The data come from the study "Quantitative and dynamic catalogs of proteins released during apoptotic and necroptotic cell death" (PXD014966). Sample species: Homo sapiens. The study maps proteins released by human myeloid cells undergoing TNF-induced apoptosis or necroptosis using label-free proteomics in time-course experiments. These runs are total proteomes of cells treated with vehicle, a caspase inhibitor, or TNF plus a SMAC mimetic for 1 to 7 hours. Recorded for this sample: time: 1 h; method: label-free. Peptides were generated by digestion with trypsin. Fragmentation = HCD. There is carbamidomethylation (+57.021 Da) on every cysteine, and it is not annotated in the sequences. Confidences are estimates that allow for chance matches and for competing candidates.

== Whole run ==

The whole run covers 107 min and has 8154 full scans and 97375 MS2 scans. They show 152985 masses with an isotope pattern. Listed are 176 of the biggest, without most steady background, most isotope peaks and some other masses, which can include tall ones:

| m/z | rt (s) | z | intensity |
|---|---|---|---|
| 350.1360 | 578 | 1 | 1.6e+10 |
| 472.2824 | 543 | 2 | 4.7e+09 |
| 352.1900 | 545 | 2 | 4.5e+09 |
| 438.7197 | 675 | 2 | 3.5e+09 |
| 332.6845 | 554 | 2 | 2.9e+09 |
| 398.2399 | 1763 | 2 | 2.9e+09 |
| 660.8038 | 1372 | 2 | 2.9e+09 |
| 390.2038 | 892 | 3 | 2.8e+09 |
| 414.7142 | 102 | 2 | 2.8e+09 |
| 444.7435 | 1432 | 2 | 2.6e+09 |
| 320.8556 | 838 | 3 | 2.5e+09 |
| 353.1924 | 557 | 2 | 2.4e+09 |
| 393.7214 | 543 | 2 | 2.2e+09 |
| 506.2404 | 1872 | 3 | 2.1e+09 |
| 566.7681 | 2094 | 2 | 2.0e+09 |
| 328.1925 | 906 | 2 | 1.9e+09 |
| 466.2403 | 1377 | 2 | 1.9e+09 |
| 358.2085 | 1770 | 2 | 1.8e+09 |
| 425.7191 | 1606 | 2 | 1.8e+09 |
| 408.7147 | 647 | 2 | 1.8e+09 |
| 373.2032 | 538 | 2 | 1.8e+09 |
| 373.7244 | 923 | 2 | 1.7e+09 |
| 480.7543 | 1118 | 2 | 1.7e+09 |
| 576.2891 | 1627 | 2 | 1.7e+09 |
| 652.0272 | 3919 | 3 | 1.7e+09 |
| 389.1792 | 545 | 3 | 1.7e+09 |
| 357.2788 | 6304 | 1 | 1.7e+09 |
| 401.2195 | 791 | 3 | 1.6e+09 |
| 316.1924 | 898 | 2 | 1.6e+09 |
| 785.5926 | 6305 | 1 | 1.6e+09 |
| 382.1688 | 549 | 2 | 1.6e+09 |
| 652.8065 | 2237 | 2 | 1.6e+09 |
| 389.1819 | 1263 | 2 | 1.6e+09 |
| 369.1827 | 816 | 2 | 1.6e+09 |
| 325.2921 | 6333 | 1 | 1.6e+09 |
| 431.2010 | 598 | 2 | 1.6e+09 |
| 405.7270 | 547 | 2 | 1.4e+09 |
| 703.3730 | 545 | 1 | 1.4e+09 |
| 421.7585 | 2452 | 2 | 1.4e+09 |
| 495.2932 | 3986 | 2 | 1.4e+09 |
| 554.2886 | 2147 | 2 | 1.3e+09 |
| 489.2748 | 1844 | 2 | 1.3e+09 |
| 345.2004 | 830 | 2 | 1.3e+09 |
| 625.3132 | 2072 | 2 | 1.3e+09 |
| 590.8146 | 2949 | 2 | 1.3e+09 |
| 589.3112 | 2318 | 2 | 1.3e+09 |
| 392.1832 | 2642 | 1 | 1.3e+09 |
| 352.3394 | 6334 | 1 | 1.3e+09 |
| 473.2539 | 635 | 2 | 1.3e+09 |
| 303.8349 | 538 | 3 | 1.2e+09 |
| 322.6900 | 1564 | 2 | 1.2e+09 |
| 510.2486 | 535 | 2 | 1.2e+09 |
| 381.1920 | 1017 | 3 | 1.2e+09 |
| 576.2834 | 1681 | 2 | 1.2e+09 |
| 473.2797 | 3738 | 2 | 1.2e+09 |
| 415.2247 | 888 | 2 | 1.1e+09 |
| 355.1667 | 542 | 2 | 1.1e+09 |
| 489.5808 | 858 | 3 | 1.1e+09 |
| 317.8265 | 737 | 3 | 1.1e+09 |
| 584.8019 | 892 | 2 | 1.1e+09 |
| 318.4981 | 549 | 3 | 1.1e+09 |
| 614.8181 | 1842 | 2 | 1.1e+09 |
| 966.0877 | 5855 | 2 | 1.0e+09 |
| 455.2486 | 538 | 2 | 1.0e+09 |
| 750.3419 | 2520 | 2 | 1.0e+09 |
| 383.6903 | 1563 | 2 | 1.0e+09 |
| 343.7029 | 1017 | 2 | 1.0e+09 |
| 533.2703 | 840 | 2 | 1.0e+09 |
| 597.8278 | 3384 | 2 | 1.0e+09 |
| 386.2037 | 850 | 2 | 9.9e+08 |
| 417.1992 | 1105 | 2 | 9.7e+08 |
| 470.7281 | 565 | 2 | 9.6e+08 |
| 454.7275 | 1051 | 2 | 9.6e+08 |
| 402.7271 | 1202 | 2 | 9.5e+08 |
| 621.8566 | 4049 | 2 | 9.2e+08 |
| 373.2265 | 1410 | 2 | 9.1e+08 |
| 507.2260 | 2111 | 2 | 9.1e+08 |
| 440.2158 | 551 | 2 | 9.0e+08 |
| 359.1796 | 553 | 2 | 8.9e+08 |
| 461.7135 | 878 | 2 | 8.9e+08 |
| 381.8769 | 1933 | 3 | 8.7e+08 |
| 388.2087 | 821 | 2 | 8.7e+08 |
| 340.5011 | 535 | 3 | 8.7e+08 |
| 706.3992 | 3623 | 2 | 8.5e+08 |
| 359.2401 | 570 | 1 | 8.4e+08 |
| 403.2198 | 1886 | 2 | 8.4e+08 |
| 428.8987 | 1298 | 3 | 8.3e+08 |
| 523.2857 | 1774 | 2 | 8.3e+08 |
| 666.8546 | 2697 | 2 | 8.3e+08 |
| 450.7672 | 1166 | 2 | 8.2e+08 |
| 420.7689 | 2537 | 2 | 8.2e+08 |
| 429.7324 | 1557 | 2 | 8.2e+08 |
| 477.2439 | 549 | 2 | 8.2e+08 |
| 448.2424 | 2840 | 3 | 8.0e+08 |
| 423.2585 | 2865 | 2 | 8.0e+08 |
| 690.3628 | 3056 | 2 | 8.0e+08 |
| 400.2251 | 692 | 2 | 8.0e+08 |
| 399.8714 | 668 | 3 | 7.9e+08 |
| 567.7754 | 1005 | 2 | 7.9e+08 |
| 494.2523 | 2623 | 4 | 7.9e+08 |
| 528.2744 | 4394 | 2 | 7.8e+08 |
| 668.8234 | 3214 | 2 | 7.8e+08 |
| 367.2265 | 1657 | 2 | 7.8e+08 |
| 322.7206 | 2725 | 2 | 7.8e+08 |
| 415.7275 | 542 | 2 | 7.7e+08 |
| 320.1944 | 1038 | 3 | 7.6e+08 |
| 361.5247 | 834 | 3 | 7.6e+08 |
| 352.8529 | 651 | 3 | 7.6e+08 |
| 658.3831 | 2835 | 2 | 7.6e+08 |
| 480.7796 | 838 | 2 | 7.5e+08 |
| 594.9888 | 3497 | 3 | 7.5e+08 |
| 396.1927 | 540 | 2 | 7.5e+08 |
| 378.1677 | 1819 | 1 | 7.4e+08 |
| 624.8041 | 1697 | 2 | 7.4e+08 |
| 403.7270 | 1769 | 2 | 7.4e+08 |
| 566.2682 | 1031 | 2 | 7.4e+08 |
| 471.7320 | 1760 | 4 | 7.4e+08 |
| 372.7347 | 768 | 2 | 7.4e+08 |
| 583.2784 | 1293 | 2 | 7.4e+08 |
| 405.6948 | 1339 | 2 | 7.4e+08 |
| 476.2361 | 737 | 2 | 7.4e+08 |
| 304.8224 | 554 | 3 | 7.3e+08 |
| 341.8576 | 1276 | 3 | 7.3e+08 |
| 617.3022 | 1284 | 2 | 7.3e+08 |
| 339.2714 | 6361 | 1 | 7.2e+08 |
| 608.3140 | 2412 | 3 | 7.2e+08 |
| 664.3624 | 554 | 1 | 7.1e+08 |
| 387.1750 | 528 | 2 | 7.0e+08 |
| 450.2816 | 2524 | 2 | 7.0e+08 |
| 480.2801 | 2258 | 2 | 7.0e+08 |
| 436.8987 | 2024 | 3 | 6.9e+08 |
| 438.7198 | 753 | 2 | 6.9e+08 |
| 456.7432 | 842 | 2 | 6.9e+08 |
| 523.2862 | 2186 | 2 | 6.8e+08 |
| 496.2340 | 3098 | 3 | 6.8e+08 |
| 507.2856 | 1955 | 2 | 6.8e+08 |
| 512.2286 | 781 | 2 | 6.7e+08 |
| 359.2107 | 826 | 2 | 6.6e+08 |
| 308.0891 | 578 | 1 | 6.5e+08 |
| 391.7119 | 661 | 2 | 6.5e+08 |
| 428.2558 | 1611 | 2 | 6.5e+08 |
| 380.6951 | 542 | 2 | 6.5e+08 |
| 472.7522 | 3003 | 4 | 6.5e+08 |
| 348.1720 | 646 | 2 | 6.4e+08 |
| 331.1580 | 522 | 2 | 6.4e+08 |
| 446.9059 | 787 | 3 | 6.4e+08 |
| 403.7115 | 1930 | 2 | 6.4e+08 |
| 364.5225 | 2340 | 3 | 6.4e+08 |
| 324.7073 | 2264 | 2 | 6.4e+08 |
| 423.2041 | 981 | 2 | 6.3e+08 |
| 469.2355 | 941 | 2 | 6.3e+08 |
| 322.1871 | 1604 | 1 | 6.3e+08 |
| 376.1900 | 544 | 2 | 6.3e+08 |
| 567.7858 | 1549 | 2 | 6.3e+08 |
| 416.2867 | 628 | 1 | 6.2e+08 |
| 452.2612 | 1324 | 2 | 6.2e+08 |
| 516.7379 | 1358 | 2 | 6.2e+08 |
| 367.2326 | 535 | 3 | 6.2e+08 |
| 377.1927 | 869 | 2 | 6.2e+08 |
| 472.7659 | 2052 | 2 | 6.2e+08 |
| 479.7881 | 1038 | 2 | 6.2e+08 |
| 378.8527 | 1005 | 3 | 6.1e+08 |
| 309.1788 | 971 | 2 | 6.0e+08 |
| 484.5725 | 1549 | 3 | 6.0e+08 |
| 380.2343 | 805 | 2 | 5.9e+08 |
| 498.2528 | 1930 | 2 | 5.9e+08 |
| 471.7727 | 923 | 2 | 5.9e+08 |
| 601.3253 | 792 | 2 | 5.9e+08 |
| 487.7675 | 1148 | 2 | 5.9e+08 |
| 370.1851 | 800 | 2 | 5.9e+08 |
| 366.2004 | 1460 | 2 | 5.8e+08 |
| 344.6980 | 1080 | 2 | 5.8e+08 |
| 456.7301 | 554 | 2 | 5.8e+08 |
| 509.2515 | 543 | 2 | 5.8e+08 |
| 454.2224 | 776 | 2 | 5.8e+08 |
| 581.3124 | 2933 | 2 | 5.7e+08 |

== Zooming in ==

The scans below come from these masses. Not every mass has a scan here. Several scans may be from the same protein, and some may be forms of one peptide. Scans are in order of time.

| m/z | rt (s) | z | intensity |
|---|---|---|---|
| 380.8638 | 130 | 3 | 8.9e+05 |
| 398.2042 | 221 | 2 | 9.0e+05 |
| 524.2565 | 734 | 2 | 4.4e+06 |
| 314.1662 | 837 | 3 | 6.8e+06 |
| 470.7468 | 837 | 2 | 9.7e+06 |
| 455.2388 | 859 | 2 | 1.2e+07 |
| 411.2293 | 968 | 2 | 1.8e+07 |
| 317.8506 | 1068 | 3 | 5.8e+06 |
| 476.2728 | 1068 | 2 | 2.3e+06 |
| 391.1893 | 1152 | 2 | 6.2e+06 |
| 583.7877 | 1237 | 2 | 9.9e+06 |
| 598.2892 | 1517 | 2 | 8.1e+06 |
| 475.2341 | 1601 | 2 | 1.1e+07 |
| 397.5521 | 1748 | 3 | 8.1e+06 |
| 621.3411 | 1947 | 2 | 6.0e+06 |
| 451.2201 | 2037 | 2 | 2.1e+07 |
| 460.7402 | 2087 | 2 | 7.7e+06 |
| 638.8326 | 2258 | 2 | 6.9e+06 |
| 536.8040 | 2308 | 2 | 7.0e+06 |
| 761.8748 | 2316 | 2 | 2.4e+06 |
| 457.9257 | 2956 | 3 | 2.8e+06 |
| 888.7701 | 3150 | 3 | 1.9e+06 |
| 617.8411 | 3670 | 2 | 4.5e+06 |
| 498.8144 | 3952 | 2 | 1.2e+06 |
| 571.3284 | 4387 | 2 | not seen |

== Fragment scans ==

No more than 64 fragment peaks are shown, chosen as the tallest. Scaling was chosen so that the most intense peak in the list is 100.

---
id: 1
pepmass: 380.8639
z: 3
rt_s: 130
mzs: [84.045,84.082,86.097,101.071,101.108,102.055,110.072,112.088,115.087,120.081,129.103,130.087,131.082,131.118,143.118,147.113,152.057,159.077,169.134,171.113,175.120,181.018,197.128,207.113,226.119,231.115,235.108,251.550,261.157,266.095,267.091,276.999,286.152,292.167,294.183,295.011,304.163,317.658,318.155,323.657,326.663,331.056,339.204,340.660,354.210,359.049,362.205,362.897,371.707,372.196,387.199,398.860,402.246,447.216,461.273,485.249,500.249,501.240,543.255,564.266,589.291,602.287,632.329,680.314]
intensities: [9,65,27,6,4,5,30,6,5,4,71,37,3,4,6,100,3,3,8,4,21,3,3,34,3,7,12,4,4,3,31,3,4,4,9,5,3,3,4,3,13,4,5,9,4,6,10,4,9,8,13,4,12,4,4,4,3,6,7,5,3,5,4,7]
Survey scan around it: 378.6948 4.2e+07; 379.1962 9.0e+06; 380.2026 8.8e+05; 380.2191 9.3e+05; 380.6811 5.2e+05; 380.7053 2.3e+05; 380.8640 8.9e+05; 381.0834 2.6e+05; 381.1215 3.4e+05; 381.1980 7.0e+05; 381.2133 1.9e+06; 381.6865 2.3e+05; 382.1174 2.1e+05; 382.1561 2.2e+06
Top candidate: EREQHVGGTK 99%
Protein: Mediator of DNA damage checkpoint protein 1 (MDC1, Q14676)
What each peak is:
147.11  y1
362.21  y4
461.27  y5
286.15  b2
543.26  b4
680.31  b5
340.66  b5^2+
447.22  b8^2+
129.10  y1-H2O
130.09  y1-NH3
102.06  a1
387.20  a3
84.05  immonium E-H2O
84.08  immonium K-NH3
101.07  immonium Q
101.11  immonium K
110.07  immonium H
112.09  immonium R-NH3

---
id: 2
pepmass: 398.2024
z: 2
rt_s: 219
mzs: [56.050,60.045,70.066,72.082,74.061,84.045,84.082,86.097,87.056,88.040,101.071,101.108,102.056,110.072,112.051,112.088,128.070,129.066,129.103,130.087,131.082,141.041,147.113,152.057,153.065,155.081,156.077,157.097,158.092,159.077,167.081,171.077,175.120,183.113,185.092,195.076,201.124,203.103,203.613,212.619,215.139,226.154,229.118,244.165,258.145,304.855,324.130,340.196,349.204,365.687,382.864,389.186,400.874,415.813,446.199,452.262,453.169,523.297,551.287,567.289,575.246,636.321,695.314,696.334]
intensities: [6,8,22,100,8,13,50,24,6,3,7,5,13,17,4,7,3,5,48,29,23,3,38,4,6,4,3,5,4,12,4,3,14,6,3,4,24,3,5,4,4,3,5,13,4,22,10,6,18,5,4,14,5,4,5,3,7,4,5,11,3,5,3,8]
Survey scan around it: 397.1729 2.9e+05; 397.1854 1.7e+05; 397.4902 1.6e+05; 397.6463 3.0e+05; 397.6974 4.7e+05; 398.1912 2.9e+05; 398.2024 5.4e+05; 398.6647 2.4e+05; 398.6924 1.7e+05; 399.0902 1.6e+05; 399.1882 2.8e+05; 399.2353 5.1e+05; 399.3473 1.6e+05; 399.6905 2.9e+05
Top candidate: VEDAHPK 98%
Protein: DENN domain-containing protein 3 (DENND3, A2RUS2)
What each peak is:
147.11  y1
244.17  y2
452.26  y4
567.29  y5
696.33  y6
229.12  b2
129.10  y1-H2O
130.09  y1-NH3
226.15  y2-H2O
201.12  a2
324.13  internal-DAH
70.07  immonium P
72.08  immonium V
84.05  immonium E-H2O
84.08  immonium K-NH3
88.04  immonium D
101.11  immonium K
102.06  immonium E
110.07  immonium H

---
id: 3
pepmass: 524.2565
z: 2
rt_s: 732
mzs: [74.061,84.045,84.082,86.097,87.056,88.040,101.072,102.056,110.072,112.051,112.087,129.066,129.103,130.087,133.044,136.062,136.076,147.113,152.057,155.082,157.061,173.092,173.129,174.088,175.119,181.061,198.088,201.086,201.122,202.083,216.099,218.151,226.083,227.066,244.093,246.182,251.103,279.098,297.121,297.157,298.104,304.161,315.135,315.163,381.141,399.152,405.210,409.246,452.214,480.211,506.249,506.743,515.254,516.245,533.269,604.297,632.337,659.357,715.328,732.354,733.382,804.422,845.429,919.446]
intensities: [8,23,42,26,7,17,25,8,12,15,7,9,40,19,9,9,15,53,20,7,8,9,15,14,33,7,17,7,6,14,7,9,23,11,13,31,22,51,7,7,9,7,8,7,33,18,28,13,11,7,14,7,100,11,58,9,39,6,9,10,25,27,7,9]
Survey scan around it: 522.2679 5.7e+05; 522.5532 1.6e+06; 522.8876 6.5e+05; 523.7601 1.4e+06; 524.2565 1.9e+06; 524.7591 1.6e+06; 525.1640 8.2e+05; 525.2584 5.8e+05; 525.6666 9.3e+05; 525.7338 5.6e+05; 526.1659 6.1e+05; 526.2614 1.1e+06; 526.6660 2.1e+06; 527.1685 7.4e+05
Top candidate: QDATVQTER 99%
Protein: TP53-binding protein 1 (TP53BP1, Q12888)
What each peak is:
175.12  y1
304.16  y2
405.21  y3
533.27  y4
632.34  y5
733.38  y6
804.42  y7
919.45  y8
244.09  b2
315.14  b3
515.25  y4-H2O
516.25  y4-NH3
226.08  b2-H2O
227.07  b2-NH3
297.12  b3-H2O
298.10  b3-NH3
399.15  b4-NH3
101.07  a1
216.10  a2
74.06  immonium T
84.05  immonium E-H2O
88.04  immonium D
102.06  immonium E
112.09  immonium R-NH3

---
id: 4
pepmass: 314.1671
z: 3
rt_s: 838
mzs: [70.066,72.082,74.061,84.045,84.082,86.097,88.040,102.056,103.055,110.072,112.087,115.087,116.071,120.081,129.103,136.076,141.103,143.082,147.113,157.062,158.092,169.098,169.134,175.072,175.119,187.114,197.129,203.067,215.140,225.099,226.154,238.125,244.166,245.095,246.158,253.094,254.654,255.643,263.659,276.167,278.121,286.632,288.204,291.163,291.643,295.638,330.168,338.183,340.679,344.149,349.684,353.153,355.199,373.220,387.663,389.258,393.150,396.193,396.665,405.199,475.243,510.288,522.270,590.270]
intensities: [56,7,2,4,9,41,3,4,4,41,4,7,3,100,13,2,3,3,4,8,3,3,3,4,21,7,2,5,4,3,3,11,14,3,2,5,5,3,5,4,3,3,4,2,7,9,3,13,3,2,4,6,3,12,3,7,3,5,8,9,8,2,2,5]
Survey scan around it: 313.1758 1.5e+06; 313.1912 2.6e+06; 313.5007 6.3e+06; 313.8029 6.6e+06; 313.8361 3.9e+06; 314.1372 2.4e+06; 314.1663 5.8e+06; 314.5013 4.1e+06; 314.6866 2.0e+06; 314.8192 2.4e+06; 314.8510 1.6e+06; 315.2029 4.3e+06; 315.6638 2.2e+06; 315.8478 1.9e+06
Top candidate: LEGDHTIR 95%
Protein: TP53-binding protein 1 (TP53BP1, Q12888)
What each peak is:
175.12  y1
288.20  y2
263.66  y4^2+
349.68  y6^2+
158.09  y1-NH3
254.65  y4-H2O^2+
340.68  y6-H2O^2+
405.20  y7-H2O^2+
215.14  a2
74.06  immonium T
84.05  immonium E-H2O
86.10  immonium L/I
88.04  immonium D
102.06  immonium E
110.07  immonium H
112.09  immonium R-NH3

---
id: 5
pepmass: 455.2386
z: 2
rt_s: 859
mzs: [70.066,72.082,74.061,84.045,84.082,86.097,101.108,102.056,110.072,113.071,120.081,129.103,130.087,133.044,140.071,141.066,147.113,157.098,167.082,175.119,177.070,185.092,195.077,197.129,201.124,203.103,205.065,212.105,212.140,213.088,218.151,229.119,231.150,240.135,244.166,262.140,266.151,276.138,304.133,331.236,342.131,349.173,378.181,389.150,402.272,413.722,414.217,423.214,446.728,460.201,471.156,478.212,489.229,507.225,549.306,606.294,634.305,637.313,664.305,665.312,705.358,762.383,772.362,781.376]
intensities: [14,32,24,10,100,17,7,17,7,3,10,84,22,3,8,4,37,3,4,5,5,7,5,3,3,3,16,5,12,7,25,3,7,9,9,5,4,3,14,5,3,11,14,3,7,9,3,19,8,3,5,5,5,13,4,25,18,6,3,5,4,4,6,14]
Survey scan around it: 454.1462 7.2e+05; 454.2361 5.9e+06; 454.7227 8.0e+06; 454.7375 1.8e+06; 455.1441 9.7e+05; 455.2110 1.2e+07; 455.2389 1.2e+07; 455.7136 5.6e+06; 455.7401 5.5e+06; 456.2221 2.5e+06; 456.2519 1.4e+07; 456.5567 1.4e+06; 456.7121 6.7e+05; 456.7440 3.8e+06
Top candidate: KFGVESDK 99%
Protein: Pericentriolar material 1 protein (PCM1, Q15154)
What each peak is:
147.11  y1
262.14  y2
349.17  y3
478.21  y4
634.31  y6
781.38  y7
129.10  y1-H2O
130.09  y1-NH3
460.20  y4-H2O
101.11  a1
446.73  precursor-NH3^2+
72.08  immonium V
84.05  immonium E-H2O
84.08  immonium K-NH3
102.06  immonium E
120.08  immonium F
Probable second peptide in the scan: M[Oxidation]GVVECAK, charge 2, m/z 455.21; its peaks: b2 205.07, y2 218.15, b3 304.13, y3 378.18, y4 507.23, y5 606.29, y6 705.36, y7 762.38

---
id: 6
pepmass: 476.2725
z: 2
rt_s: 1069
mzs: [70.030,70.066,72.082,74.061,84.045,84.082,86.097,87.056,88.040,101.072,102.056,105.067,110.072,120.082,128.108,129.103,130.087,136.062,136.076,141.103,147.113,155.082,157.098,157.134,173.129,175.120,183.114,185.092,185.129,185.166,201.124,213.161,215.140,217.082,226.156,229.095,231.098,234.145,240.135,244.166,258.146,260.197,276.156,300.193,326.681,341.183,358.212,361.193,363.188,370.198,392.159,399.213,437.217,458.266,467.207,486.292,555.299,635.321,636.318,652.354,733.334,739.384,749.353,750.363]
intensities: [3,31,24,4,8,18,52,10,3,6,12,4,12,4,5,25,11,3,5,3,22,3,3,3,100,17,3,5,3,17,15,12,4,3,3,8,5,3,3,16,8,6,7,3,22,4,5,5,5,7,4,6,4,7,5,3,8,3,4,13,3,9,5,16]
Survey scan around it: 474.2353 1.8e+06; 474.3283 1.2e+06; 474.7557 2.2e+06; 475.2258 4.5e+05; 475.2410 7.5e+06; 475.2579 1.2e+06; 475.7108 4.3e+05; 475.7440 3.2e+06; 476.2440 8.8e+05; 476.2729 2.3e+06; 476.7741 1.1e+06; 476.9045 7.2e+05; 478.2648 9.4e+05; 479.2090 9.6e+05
Top candidate: VLSPGVSHR 99%
Protein: Mediator of DNA damage checkpoint protein 1 (MDC1, Q14676)
What each peak is:
175.12  y1
399.21  y3
555.30  y5
652.35  y6
326.68  y6^2+
739.38  y7
370.20  y7^2+
213.16  b2
300.19  b3
361.19  y7-H2O^2+
185.17  a2
341.18  internal-SPGV
70.07  immonium P
72.08  immonium V
86.10  immonium L/I
110.07  immonium H

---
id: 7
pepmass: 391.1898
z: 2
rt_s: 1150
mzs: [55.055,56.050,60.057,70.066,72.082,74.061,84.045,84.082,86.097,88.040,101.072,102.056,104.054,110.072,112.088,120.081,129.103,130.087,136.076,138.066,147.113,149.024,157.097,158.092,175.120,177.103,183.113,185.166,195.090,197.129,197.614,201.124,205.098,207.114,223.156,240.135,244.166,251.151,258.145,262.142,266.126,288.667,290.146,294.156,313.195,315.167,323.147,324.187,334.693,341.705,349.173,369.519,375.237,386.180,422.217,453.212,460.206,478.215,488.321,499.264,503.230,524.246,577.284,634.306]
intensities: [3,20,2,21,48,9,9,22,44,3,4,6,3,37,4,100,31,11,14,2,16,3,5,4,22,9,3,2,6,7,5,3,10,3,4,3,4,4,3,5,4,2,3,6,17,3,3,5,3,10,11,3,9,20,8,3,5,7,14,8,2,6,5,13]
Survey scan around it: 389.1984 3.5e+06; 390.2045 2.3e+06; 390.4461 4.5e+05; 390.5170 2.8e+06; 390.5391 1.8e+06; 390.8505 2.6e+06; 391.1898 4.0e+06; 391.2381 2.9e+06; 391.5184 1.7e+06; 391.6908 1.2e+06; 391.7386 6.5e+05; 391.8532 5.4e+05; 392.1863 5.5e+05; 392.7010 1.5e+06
Against scan 5, this peptide measures about 128.10 Da lighter. Recurring here: scan 5's y1, y2, y3, y4 and y6.
Top candidate: FGVESDK 99%
Protein: Pericentriolar material 1 protein (PCM1, Q15154)
What each peak is:
147.11  y1
262.14  y2
349.17  y3
478.22  y4
577.28  y5
634.31  y6
205.10  b2
129.10  y1-H2O
130.09  y1-NH3
460.21  y4-H2O
177.10  a2
72.08  immonium V
84.05  immonium E-H2O
84.08  immonium K-NH3
88.04  immonium D
102.06  immonium E
120.08  immonium F

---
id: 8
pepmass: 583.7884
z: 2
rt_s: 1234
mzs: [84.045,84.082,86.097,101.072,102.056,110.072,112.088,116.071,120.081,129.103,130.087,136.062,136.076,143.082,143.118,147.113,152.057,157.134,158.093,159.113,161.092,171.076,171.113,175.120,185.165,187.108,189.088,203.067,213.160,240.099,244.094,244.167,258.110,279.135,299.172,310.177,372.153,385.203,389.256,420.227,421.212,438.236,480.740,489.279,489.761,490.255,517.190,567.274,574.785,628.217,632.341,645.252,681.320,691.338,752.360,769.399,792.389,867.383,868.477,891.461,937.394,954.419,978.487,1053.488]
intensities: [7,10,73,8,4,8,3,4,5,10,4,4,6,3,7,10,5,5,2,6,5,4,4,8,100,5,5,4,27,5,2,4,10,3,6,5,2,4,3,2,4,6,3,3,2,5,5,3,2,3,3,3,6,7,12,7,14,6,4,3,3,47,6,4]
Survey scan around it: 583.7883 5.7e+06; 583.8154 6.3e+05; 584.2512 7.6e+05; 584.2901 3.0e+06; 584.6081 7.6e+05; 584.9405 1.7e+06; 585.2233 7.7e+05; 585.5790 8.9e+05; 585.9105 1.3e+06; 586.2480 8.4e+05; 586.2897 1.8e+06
Top candidate: LVSDANEQYK 99%
Protein: Microtubule-actin cross-linking factor 1, isoforms 1/2/3/4/5 (MACF1, Q9UPN3)
What each peak is:
147.11  y1
310.18  y2
438.24  y3
567.27  y4
681.32  y5
752.36  y6
867.38  y7
954.42  y8
1053.49  y9
213.16  b2
129.10  y1-H2O
130.09  y1-NH3
420.23  y3-H2O
421.21  y3-NH3
937.39  y8-NH3
185.17  a2
574.79  precursor-H2O^2+
159.11  internal-VS-CO
187.11  internal-VS
203.07  internal-SD
240.10  internal-EQ-H2O
244.09  internal-NE
258.11  internal-EQ
372.15  internal-NEQ
84.05  immonium E-H2O
84.08  immonium K-NH3
86.10  immonium L/I
101.07  immonium Q
102.06  immonium E
136.08  immonium Y

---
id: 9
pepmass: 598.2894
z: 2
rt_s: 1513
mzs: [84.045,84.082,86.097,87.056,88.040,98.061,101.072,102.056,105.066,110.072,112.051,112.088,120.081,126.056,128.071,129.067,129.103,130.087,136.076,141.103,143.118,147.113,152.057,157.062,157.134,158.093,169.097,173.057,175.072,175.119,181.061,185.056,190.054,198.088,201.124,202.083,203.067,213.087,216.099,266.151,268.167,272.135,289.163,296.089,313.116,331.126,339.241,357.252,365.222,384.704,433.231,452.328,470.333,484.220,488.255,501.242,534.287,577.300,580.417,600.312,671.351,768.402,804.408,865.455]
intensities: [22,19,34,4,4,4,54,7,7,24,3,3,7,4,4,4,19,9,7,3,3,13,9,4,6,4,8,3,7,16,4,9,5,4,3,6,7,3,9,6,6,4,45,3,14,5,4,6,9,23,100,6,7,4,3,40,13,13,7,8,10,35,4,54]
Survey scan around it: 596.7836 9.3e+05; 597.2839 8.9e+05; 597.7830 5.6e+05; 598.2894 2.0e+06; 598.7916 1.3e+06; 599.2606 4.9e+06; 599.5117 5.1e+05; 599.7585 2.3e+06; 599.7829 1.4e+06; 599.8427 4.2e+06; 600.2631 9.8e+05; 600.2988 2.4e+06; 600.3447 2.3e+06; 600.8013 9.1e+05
Top candidate: DSQPPAVPDNR 99%
Protein: Pericentriolar material 1 protein (PCM1, Q15154)
What each peak is:
175.12  y1
289.16  y2
501.24  y4
600.31  y5
671.35  y6
768.40  y7
384.70  y7^2+
865.46  y8
433.23  y8^2+
203.07  b2
331.13  b3
158.09  y1-NH3
272.14  y2-NH3
484.22  y4-NH3
488.26  y9-H2O^2+
185.06  b2-H2O
313.12  b3-H2O
88.04  a1
175.07  a2
141.10  internal-PA-CO
169.10  internal-PA
198.09  internal-SQ-H2O
213.09  internal-PD
216.10  internal-SQ
266.15  internal-PPA
268.17  internal-PAV
365.22  internal-PPAV
577.30  internal-PPAVPD
84.05  immonium Q-NH3
87.06  immonium N
101.07  immonium Q
112.09  immonium R-NH3

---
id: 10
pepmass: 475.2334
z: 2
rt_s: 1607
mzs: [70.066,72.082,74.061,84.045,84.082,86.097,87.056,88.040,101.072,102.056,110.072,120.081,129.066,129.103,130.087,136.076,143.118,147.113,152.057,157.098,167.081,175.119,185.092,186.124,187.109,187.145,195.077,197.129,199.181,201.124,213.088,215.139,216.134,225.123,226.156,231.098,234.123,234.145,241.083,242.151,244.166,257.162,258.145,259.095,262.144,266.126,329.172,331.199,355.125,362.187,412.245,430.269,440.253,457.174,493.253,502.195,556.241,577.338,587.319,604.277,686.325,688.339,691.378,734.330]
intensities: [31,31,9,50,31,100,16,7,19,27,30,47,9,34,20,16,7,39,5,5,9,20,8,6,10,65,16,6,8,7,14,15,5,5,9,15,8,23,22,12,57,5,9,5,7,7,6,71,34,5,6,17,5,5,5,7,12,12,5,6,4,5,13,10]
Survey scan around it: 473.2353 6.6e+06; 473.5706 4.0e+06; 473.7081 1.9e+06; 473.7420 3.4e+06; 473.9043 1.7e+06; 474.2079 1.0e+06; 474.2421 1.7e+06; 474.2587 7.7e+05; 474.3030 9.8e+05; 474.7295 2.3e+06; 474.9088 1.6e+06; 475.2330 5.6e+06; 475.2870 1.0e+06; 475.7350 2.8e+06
Top candidate: EENFVSPK 99%
Protein: Insulin-like growth factor 2 mRNA-binding protein 3 (IGF2BP3, O00425)
What each peak is:
147.11  y1
244.17  y2
331.20  y3
430.27  y4
577.34  y5
691.38  y6
259.10  b2
129.10  y1-H2O
130.09  y1-NH3
226.16  y2-H2O
241.08  b2-H2O
355.13  b3-H2O
502.20  b4-H2O
102.06  a1
231.10  a2
70.07  immonium P
72.08  immonium V
84.05  immonium E-H2O
84.08  immonium K-NH3
87.06  immonium N
120.08  immonium F

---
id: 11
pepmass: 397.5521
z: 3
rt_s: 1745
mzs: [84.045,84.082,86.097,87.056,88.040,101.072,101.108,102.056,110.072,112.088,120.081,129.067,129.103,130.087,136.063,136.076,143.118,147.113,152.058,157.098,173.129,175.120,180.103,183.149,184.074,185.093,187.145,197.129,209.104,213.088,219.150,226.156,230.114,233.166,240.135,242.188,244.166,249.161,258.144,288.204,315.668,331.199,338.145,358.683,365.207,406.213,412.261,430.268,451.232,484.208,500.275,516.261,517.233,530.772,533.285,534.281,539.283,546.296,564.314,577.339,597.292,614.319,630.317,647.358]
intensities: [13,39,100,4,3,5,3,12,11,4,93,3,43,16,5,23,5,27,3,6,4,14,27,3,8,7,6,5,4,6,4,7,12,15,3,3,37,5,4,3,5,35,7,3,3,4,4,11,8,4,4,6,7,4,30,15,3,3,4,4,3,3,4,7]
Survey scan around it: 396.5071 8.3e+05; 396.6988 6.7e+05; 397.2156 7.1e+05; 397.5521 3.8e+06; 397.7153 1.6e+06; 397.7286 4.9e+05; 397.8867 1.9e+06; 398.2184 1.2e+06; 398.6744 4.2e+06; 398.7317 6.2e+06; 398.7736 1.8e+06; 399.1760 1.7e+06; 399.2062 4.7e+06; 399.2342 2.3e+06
Relative to scan 10, the neutral mass is about 241.18 Da heavier. The peaks in common include that scan's y1, y2, y3, y4 and y5. Shifted by that mass: scan 10's b2 to 500.28 (b4 here).
Top candidate: IKEENFVSPK 99%
Protein: Insulin-like growth factor 2 mRNA-binding protein 3 (IGF2BP3, O00425)
What each peak is:
147.11  y1
244.17  y2
331.20  y3
430.27  y4
577.34  y5
539.28  y9^2+
242.19  b2
500.28  b4
614.32  b5
129.10  y1-H2O
130.09  y1-NH3
226.16  y2-H2O
157.10  y3-H2O^2+
412.26  y4-H2O
530.77  y9-NH3^2+
597.29  b5-NH3
185.09  internal-SP
240.14  internal-KE-H2O
258.14  internal-KE
84.05  immonium E-H2O
84.08  immonium K-NH3
86.10  immonium L/I
87.06  immonium N
101.11  immonium K
102.06  immonium E
120.08  immonium F

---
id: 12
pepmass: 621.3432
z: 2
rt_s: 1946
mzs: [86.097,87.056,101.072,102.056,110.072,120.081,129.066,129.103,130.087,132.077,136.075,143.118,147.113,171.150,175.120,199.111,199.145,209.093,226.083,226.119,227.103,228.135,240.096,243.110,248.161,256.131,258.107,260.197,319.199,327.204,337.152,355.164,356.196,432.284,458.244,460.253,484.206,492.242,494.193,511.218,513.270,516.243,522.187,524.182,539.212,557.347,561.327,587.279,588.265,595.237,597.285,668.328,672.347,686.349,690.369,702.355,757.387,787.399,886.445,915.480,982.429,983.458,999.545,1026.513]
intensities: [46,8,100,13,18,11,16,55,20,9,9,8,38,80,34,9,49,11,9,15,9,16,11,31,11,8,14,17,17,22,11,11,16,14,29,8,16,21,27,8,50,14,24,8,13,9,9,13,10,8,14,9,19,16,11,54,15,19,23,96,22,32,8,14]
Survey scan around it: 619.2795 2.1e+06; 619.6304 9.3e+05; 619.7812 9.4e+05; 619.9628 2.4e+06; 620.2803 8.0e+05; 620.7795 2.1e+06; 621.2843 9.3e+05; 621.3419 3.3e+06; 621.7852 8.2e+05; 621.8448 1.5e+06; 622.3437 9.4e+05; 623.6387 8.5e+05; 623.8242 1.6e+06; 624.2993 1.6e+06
Top candidate: VVQPQEEIATK 99%
Protein: Integrator complex subunit 4 (INTS4, Q96HW7)
What each peak is:
147.11  y1
248.16  y2
319.20  y3
432.28  y4
561.33  y5
690.37  y6
915.48  y8
458.24  y8^2+
199.15  b2
327.20  b3
129.10  y1-H2O
130.09  y1-NH3
1026.51  y9-NH3
513.27  y9-H2O^2+
171.15  a2
337.15  internal-PQE-H2O
355.16  internal-PQE
484.21  internal-PQEE
668.33  internal-PQEEIA
86.10  immonium L/I
101.07  immonium Q
102.06  immonium E

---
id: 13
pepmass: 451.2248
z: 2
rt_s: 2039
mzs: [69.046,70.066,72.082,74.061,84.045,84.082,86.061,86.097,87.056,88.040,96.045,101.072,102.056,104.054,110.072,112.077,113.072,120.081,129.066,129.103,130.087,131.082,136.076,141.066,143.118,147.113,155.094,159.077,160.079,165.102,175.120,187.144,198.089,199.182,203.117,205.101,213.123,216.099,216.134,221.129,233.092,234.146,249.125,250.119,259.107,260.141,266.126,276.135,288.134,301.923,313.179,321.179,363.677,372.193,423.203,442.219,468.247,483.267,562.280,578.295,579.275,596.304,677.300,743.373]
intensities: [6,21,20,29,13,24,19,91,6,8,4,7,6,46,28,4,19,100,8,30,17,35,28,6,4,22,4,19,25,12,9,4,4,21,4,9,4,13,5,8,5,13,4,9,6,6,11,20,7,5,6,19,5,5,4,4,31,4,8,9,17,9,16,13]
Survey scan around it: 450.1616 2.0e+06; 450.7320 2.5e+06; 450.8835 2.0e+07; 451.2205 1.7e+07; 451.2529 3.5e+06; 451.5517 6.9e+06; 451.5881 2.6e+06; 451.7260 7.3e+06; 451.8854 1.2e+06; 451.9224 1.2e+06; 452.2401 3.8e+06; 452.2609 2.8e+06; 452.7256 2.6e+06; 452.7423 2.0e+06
Top candidate: GTFQFSSK 99%
Protein: Transcription factor PU.1 (SPI1, P17947)
What each peak is:
147.11  y1
234.15  y2
321.18  y3
468.25  y4
596.30  y5
743.37  y6
372.19  y6^2+
159.08  b2
129.10  y1-H2O
130.09  y1-NH3
216.13  y2-H2O
578.30  y5-H2O
579.28  y5-NH3
363.68  y6-NH3^2+
141.07  b2-H2O
288.13  b3-H2O
131.08  a2
442.22  precursor-H2O^2+
423.20  internal-FQF
74.06  immonium T
84.05  immonium Q-NH3
84.08  immonium K-NH3
101.07  immonium Q
120.08  immonium F

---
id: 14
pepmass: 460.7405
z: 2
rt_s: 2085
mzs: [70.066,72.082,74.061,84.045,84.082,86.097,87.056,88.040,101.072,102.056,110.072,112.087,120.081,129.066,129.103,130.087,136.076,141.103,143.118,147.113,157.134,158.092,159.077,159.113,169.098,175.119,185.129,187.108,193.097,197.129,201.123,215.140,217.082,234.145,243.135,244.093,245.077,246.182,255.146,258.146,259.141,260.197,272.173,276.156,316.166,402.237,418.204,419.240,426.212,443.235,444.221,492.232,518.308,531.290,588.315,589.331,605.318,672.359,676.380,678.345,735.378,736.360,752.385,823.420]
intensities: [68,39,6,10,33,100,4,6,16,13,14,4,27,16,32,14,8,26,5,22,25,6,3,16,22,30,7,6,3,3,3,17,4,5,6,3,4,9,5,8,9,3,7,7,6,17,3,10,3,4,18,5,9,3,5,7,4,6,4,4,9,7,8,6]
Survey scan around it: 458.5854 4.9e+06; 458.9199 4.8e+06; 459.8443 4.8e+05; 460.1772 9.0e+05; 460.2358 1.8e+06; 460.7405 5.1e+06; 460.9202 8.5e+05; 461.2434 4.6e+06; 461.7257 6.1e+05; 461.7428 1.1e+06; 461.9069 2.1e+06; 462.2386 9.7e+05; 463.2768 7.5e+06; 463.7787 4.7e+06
Top candidate: PAFLSEEK 99%
Protein: Microtubule-actin cross-linking factor 1, isoforms 1/2/3/4/5 (MACF1, Q9UPN3)
What each peak is:
147.11  y1
276.16  y2
492.23  y4
605.32  y5
752.39  y6
823.42  y7
169.10  b2
316.17  b3
129.10  y1-H2O
130.09  y1-NH3
258.15  y2-H2O
141.10  a2
70.07  immonium P
84.05  immonium E-H2O
84.08  immonium K-NH3
86.10  immonium L/I
102.06  immonium E
120.08  immonium F

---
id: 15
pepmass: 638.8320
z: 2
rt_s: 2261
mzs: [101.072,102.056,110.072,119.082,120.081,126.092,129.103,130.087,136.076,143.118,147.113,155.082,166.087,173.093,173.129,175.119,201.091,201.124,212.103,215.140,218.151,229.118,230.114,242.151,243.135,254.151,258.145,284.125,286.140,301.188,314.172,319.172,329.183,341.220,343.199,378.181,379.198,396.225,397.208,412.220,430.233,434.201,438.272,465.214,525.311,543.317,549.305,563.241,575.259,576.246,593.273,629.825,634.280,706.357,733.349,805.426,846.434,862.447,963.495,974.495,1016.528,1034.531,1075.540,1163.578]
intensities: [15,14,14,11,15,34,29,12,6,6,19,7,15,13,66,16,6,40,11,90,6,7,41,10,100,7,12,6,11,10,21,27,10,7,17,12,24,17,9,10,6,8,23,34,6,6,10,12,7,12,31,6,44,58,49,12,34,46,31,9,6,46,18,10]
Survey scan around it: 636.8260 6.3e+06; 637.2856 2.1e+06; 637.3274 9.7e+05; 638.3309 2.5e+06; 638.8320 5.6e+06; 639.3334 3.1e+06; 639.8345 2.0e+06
Top candidate: IEATGVIQSCAK 99%
Protein: Pericentriolar material 1 protein (PCM1, Q15154)
What each peak is:
147.11  y1
218.15  y2
378.18  y3
465.21  y4
593.27  y5
706.36  y6
805.43  y7
862.45  y8
963.50  y9
1034.53  y10
1163.58  y11
243.14  b2
314.17  b3
129.10  y1-H2O
130.09  y1-NH3
201.12  y2-NH3
575.26  y5-H2O
576.25  y5-NH3
1016.53  y10-H2O
397.21  b4-H2O
215.14  a2
629.83  precursor-H2O^2+
155.08  internal-AT-H2O
173.09  internal-AT
212.10  internal-ATG-H2O
230.11  internal-ATG
242.15  internal-IQ
258.15  internal-TGV
329.18  internal-IQS
341.22  internal-VIQ
101.07  immonium Q
102.06  immonium E

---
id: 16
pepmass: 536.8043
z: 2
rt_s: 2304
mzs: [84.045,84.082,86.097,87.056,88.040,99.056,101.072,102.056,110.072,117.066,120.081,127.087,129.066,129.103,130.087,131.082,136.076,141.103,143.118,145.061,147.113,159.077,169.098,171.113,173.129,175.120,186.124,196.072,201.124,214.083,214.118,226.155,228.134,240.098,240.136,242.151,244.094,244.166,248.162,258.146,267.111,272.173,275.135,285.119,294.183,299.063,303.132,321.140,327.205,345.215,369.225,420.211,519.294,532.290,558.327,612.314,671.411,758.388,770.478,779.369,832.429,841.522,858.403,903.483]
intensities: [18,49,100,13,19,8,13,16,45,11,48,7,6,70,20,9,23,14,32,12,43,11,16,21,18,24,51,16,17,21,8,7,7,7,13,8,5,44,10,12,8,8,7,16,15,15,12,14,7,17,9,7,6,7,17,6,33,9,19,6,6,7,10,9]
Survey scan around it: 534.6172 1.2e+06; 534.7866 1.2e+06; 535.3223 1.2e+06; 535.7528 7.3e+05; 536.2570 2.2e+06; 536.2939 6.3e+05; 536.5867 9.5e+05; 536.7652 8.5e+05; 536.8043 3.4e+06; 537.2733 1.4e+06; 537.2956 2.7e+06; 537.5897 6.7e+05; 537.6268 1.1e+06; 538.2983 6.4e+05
Top candidate: GSSAVLNVTPK 99%
Protein: DENN domain-containing protein 3 (DENND3, A2RUS2)
What each peak is:
147.11  y1
244.17  y2
345.22  y3
558.33  y5
671.41  y6
770.48  y7
841.52  y8
145.06  b2
303.13  b4
129.10  y1-H2O
130.09  y1-NH3
226.16  y2-H2O
327.21  y3-H2O
214.08  b3-H2O
285.12  b4-H2O
117.07  a2
275.14  a4
240.14  internal-SAV-H2O
258.15  internal-SAV
84.08  immonium K-NH3
86.10  immonium L/I
87.06  immonium N

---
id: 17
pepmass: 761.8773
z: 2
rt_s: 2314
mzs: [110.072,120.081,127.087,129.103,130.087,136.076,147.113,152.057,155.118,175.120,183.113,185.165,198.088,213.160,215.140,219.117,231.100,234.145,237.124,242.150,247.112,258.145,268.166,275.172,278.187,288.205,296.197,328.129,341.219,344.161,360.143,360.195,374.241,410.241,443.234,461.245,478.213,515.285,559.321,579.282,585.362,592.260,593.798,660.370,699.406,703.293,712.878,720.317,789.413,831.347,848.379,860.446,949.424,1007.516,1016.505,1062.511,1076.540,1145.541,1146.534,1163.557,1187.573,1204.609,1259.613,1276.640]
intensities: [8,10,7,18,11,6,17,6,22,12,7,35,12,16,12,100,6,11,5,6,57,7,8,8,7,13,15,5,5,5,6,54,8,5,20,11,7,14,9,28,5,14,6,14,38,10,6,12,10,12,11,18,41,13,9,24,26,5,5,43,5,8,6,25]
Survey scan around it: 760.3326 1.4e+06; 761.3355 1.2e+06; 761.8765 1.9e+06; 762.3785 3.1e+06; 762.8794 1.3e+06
Top candidate: M[Oxidation]VLTLTQQNDESK 99%
Protein: Pericentriolar material 1 protein (PCM1, Q15154)
What each peak is:
147.11  y1
234.15  y2
478.21  y4
592.26  y5
720.32  y6
848.38  y7
949.42  y8
1062.51  y9
1163.56  y10
1276.64  y11
247.11  b2
360.20  b3
461.25  b4
129.10  y1-H2O
130.09  y1-NH3
703.29  y6-NH3
831.35  y7-NH3
1145.54  y10-H2O
1146.53  y10-NH3
1259.61  y11-NH3
183.11  b2-CH4SO
296.20  b3-CH4SO
443.23  b4-H2O
219.12  a2
185.17  internal-VL-CO
213.16  internal-VL
215.14  internal-LT

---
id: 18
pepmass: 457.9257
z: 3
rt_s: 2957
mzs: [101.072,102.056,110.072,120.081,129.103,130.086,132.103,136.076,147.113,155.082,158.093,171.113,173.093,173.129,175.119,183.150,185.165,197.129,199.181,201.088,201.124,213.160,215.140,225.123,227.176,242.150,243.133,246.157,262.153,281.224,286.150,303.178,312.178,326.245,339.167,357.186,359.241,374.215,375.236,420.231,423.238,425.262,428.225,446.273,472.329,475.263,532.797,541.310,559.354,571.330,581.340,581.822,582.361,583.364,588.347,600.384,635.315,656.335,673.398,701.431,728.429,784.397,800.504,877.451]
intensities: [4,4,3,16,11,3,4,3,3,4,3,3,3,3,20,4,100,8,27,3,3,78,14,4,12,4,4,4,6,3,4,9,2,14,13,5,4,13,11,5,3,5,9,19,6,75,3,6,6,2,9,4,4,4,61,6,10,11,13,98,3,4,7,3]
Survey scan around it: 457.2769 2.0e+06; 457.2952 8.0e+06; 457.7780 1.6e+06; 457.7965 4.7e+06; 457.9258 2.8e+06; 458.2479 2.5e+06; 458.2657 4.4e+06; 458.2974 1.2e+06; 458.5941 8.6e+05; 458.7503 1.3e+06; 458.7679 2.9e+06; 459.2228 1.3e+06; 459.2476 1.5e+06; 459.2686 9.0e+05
Top candidate: LPPTSLKPDTFR 50%
Protein: COMM domain-containing protein 5 (COMMD5, Q9GZQ3), if the peptide is right
What each peak is:
175.12  y1
423.24  y3
635.32  y5
532.80  y9^2+
420.23  y11^3+
475.26  b9^2+
158.09  y1-NH3
183.15  a2
120.08  immonium F
Probable second peptide in the scan: LVIITAGAR, charge 2, m/z 457.30; its peaks: b2 213.16, y2 246.16, y3 303.18, b3 326.25, y4 374.22, y6 588.35, y7 701.43, y8 800.50

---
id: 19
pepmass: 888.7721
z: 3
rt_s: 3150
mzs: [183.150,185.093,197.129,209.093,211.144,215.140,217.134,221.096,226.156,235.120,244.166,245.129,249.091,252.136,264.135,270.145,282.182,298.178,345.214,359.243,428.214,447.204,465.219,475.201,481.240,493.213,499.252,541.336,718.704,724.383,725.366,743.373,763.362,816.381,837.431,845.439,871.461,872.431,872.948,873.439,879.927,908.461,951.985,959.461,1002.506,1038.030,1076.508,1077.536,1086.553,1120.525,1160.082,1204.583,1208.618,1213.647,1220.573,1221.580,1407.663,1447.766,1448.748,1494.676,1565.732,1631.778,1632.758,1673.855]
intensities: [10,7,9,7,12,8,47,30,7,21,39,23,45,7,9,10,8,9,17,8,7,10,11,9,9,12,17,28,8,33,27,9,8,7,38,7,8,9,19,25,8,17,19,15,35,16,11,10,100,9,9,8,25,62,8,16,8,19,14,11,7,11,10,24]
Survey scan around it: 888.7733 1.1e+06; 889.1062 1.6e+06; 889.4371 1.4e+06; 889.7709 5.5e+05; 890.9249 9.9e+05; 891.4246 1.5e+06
Top candidate: M[Oxidation]TPFPATSAAPEPHPSTSTAQPVTPK 99%
Protein: Mediator of DNA damage checkpoint protein 1 (MDC1, Q14676)
What each peak is:
244.17  y2
345.21  y3
541.34  y5
1213.65  y12
1447.77  y14
724.38  y14^2+
1673.86  y16
837.43  y16^2+
872.95  y17^2+
908.46  y18^2+
951.99  y19^2+
1002.51  y20^2+
1038.03  y21^2+
1086.55  y22^2+
1160.08  y23^2+
1208.62  y24^2+
249.09  b2
493.21  b4
226.16  y2-H2O
185.09  b2-CH4SO
475.20  b4-H2O
221.10  a2
465.22  a4
197.13  internal-PV
217.13  internal-PF-CO
235.12  internal-PH
245.13  internal-PF
252.14  internal-PAT-H2O
270.15  internal-PAT
298.18  internal-PVT
428.21  internal-PATSA
499.25  internal-PATSAA

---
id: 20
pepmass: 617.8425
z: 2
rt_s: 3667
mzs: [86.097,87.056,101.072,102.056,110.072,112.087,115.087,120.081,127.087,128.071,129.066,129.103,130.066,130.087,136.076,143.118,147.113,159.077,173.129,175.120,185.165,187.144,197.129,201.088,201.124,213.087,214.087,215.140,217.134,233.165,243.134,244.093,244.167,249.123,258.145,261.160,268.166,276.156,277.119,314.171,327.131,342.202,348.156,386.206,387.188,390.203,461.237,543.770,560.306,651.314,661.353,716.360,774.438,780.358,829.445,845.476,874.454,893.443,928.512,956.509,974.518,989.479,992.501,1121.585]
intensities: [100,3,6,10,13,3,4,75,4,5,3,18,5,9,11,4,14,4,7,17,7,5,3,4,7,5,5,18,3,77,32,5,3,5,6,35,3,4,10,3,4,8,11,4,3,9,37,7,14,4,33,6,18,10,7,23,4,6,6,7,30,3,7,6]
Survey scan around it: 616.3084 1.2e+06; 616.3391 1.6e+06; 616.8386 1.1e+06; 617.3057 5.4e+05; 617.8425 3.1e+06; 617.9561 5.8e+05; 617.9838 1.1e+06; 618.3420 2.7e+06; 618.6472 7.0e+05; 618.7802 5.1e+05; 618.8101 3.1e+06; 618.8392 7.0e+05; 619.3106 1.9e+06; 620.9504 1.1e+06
Top candidate: LFEALTVGQEK 90%
Protein: DENN domain-containing protein 3 (DENND3, A2RUS2)
What each peak is:
147.11  y1
276.16  y2
560.31  y5
661.35  y6
845.48  y8
974.52  y9
1121.59  y10
261.16  b2
390.20  b3
461.24  b4
774.44  b7
129.10  y1-H2O
130.09  y1-NH3
258.15  y2-H2O
386.21  y3-H2O
387.19  y3-NH3
956.51  y9-H2O
233.17  a2
173.13  internal-TV-CO
187.14  internal-LT-CO
197.13  internal-LT-H2O
201.09  internal-EA
201.12  internal-TV
215.14  internal-LT
249.12  internal-FE-CO
277.12  internal-FE
314.17  internal-EAL
348.16  internal-FEA
86.10  immonium L/I
101.07  immonium Q
102.06  immonium E
120.08  immonium F

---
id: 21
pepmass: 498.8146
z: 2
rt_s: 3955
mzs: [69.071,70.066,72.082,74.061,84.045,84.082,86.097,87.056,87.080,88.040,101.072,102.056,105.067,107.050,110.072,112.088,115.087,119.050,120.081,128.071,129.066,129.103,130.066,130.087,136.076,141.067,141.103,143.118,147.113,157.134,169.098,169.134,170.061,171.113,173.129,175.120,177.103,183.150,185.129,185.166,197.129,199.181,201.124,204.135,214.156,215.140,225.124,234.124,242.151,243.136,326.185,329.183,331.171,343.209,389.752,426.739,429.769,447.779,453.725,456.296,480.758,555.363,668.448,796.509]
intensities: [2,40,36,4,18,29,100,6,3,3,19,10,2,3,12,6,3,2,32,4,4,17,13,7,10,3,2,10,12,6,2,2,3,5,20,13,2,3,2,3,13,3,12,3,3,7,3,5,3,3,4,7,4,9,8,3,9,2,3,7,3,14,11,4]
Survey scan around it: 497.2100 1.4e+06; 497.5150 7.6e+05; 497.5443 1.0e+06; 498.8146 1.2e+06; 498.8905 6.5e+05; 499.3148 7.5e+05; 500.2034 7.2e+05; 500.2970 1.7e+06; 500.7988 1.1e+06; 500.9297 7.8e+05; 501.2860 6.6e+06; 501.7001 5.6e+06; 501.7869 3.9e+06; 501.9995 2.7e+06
Top candidate: SLQIVLPAR 99%
Protein: DENN domain-containing protein 3 (DENND3, A2RUS2)
What each peak is:
175.12  y1
343.21  y3
456.30  y4
555.36  y5
668.45  y6
796.51  y7
201.12  b2
329.18  b3
326.19  y3-NH3
173.13  a2
141.10  internal-PA-CO
169.10  internal-PA
214.16  internal-LQ-CO
242.15  internal-LQ
70.07  immonium P
72.08  immonium V
84.05  immonium Q-NH3
86.10  immonium L/I
101.07  immonium Q
112.09  immonium R-NH3

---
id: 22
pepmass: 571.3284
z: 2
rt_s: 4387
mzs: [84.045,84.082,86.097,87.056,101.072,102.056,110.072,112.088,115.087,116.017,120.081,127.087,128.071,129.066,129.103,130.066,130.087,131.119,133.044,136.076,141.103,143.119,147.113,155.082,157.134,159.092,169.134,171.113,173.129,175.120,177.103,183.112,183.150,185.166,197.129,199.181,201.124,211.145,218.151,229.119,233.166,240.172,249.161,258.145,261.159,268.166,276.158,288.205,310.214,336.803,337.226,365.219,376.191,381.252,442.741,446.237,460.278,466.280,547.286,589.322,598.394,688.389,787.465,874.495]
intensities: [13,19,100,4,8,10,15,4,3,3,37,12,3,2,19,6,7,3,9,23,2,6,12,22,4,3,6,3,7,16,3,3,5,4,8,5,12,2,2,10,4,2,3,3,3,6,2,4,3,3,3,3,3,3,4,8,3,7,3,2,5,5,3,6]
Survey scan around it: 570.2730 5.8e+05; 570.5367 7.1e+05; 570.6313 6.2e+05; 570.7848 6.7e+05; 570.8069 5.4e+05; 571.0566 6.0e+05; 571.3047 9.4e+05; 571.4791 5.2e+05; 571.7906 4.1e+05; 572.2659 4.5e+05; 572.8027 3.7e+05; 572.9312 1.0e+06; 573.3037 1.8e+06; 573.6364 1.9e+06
Top candidate: GPLSVVEAIEK 99%
Protein: Microtubule-actin cross-linking factor 1, isoforms 1/2/3/4/5 (MACF1, Q9UPN3)
What each peak is:
147.11  y1
276.16  y2
460.28  y4
589.32  y5
688.39  y6
787.47  y7
874.50  y8
155.08  b2
268.17  b3
129.10  y1-H2O
130.09  y1-NH3
258.15  y2-H2O
127.09  a2
240.17  a3
84.05  immonium E-H2O
84.08  immonium K-NH3
86.10  immonium L/I
102.06  immonium E

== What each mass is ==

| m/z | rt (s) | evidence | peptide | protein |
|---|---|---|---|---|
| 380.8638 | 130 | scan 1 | EREQHVGGTK | MDC1 |
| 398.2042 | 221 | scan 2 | VEDAHPK | DENND3 |
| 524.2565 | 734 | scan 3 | QDATVQTER | TP53BP1 |
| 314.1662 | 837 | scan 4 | LEGDHTIR | TP53BP1 |
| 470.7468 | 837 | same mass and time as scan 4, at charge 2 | LEGDHTIR | TP53BP1 |
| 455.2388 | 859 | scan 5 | KFGVESDK | PCM1 |
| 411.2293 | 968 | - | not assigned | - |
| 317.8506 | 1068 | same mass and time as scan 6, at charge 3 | VLSPGVSHR | MDC1 |
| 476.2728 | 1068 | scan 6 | VLSPGVSHR | MDC1 |
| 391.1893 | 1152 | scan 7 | FGVESDK | PCM1 |
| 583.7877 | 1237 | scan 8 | LVSDANEQYK | MACF1 |
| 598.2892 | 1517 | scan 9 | DSQPPAVPDNR | PCM1 |
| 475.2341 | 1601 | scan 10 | EENFVSPK | IGF2BP3 |
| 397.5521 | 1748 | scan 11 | IKEENFVSPK | IGF2BP3 |
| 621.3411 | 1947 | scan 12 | VVQPQEEIATK | INTS4 |
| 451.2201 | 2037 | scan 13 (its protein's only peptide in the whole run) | GTFQFSSK | SPI1 (rests on one peptide) |
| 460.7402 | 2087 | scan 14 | PAFLSEEK | MACF1 |
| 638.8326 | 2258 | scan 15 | IEATGVIQSCAK | PCM1 |
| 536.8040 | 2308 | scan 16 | GSSAVLNVTPK | DENND3 |
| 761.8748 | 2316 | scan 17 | M[Oxidation]VLTLTQQNDESK | PCM1 |
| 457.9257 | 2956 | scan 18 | LPPTSLKPDTFR (only a guess) | COMMD5, if the peptide is right |
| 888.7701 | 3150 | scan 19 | M[Oxidation]TPFPATSAAPEPHPSTSTAQPVTPK | MDC1 |
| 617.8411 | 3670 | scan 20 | LFEALTVGQEK | DENND3 |
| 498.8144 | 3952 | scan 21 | SLQIVLPAR | DENND3 |
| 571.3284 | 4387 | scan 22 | GPLSVVEAIEK | MACF1 |

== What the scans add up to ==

- Scans 1, 6 and 19: 3 peptides of Mediator of DNA damage checkpoint protein 1 (MDC1, Q14676). These scans cover residues 106-114, 673-682 and 1115-1140 of its 2089 residues.
- Scans 2, 16, 20 and 21: 4 peptides of DENN domain-containing protein 3 (DENND3, A2RUS2). These scans cover residues 171-179, 501-511, 672-682 and 910-916 of its 1198 residues.
- Scans 3 and 4: 2 peptides of TP53-binding protein 1 (TP53BP1, Q12888). These scans cover residues 1077-1084 and 1192-1200 of its 1972 residues.
- Scans 5, 7, 9, 15 and 17: 5 peptides of Pericentriolar material 1 protein (PCM1, Q15154). These scans cover residues 51-58, 355-365, 1627-1639 and 1708-1719 of its 2024 residues.
- Scans 8, 14 and 22: 3 peptides of Microtubule-actin cross-linking factor 1, isoforms 1/2/3/4/5 (MACF1, Q9UPN3). These scans cover residues 1635-1645, 2996-3003 and 5644-5653 of its 7388 residues.
- Scans 10 and 11: 2 peptides of Insulin-like growth factor 2 mRNA-binding protein 3 (IGF2BP3, O00425). These scans cover residues 474-483 of its 579 residues.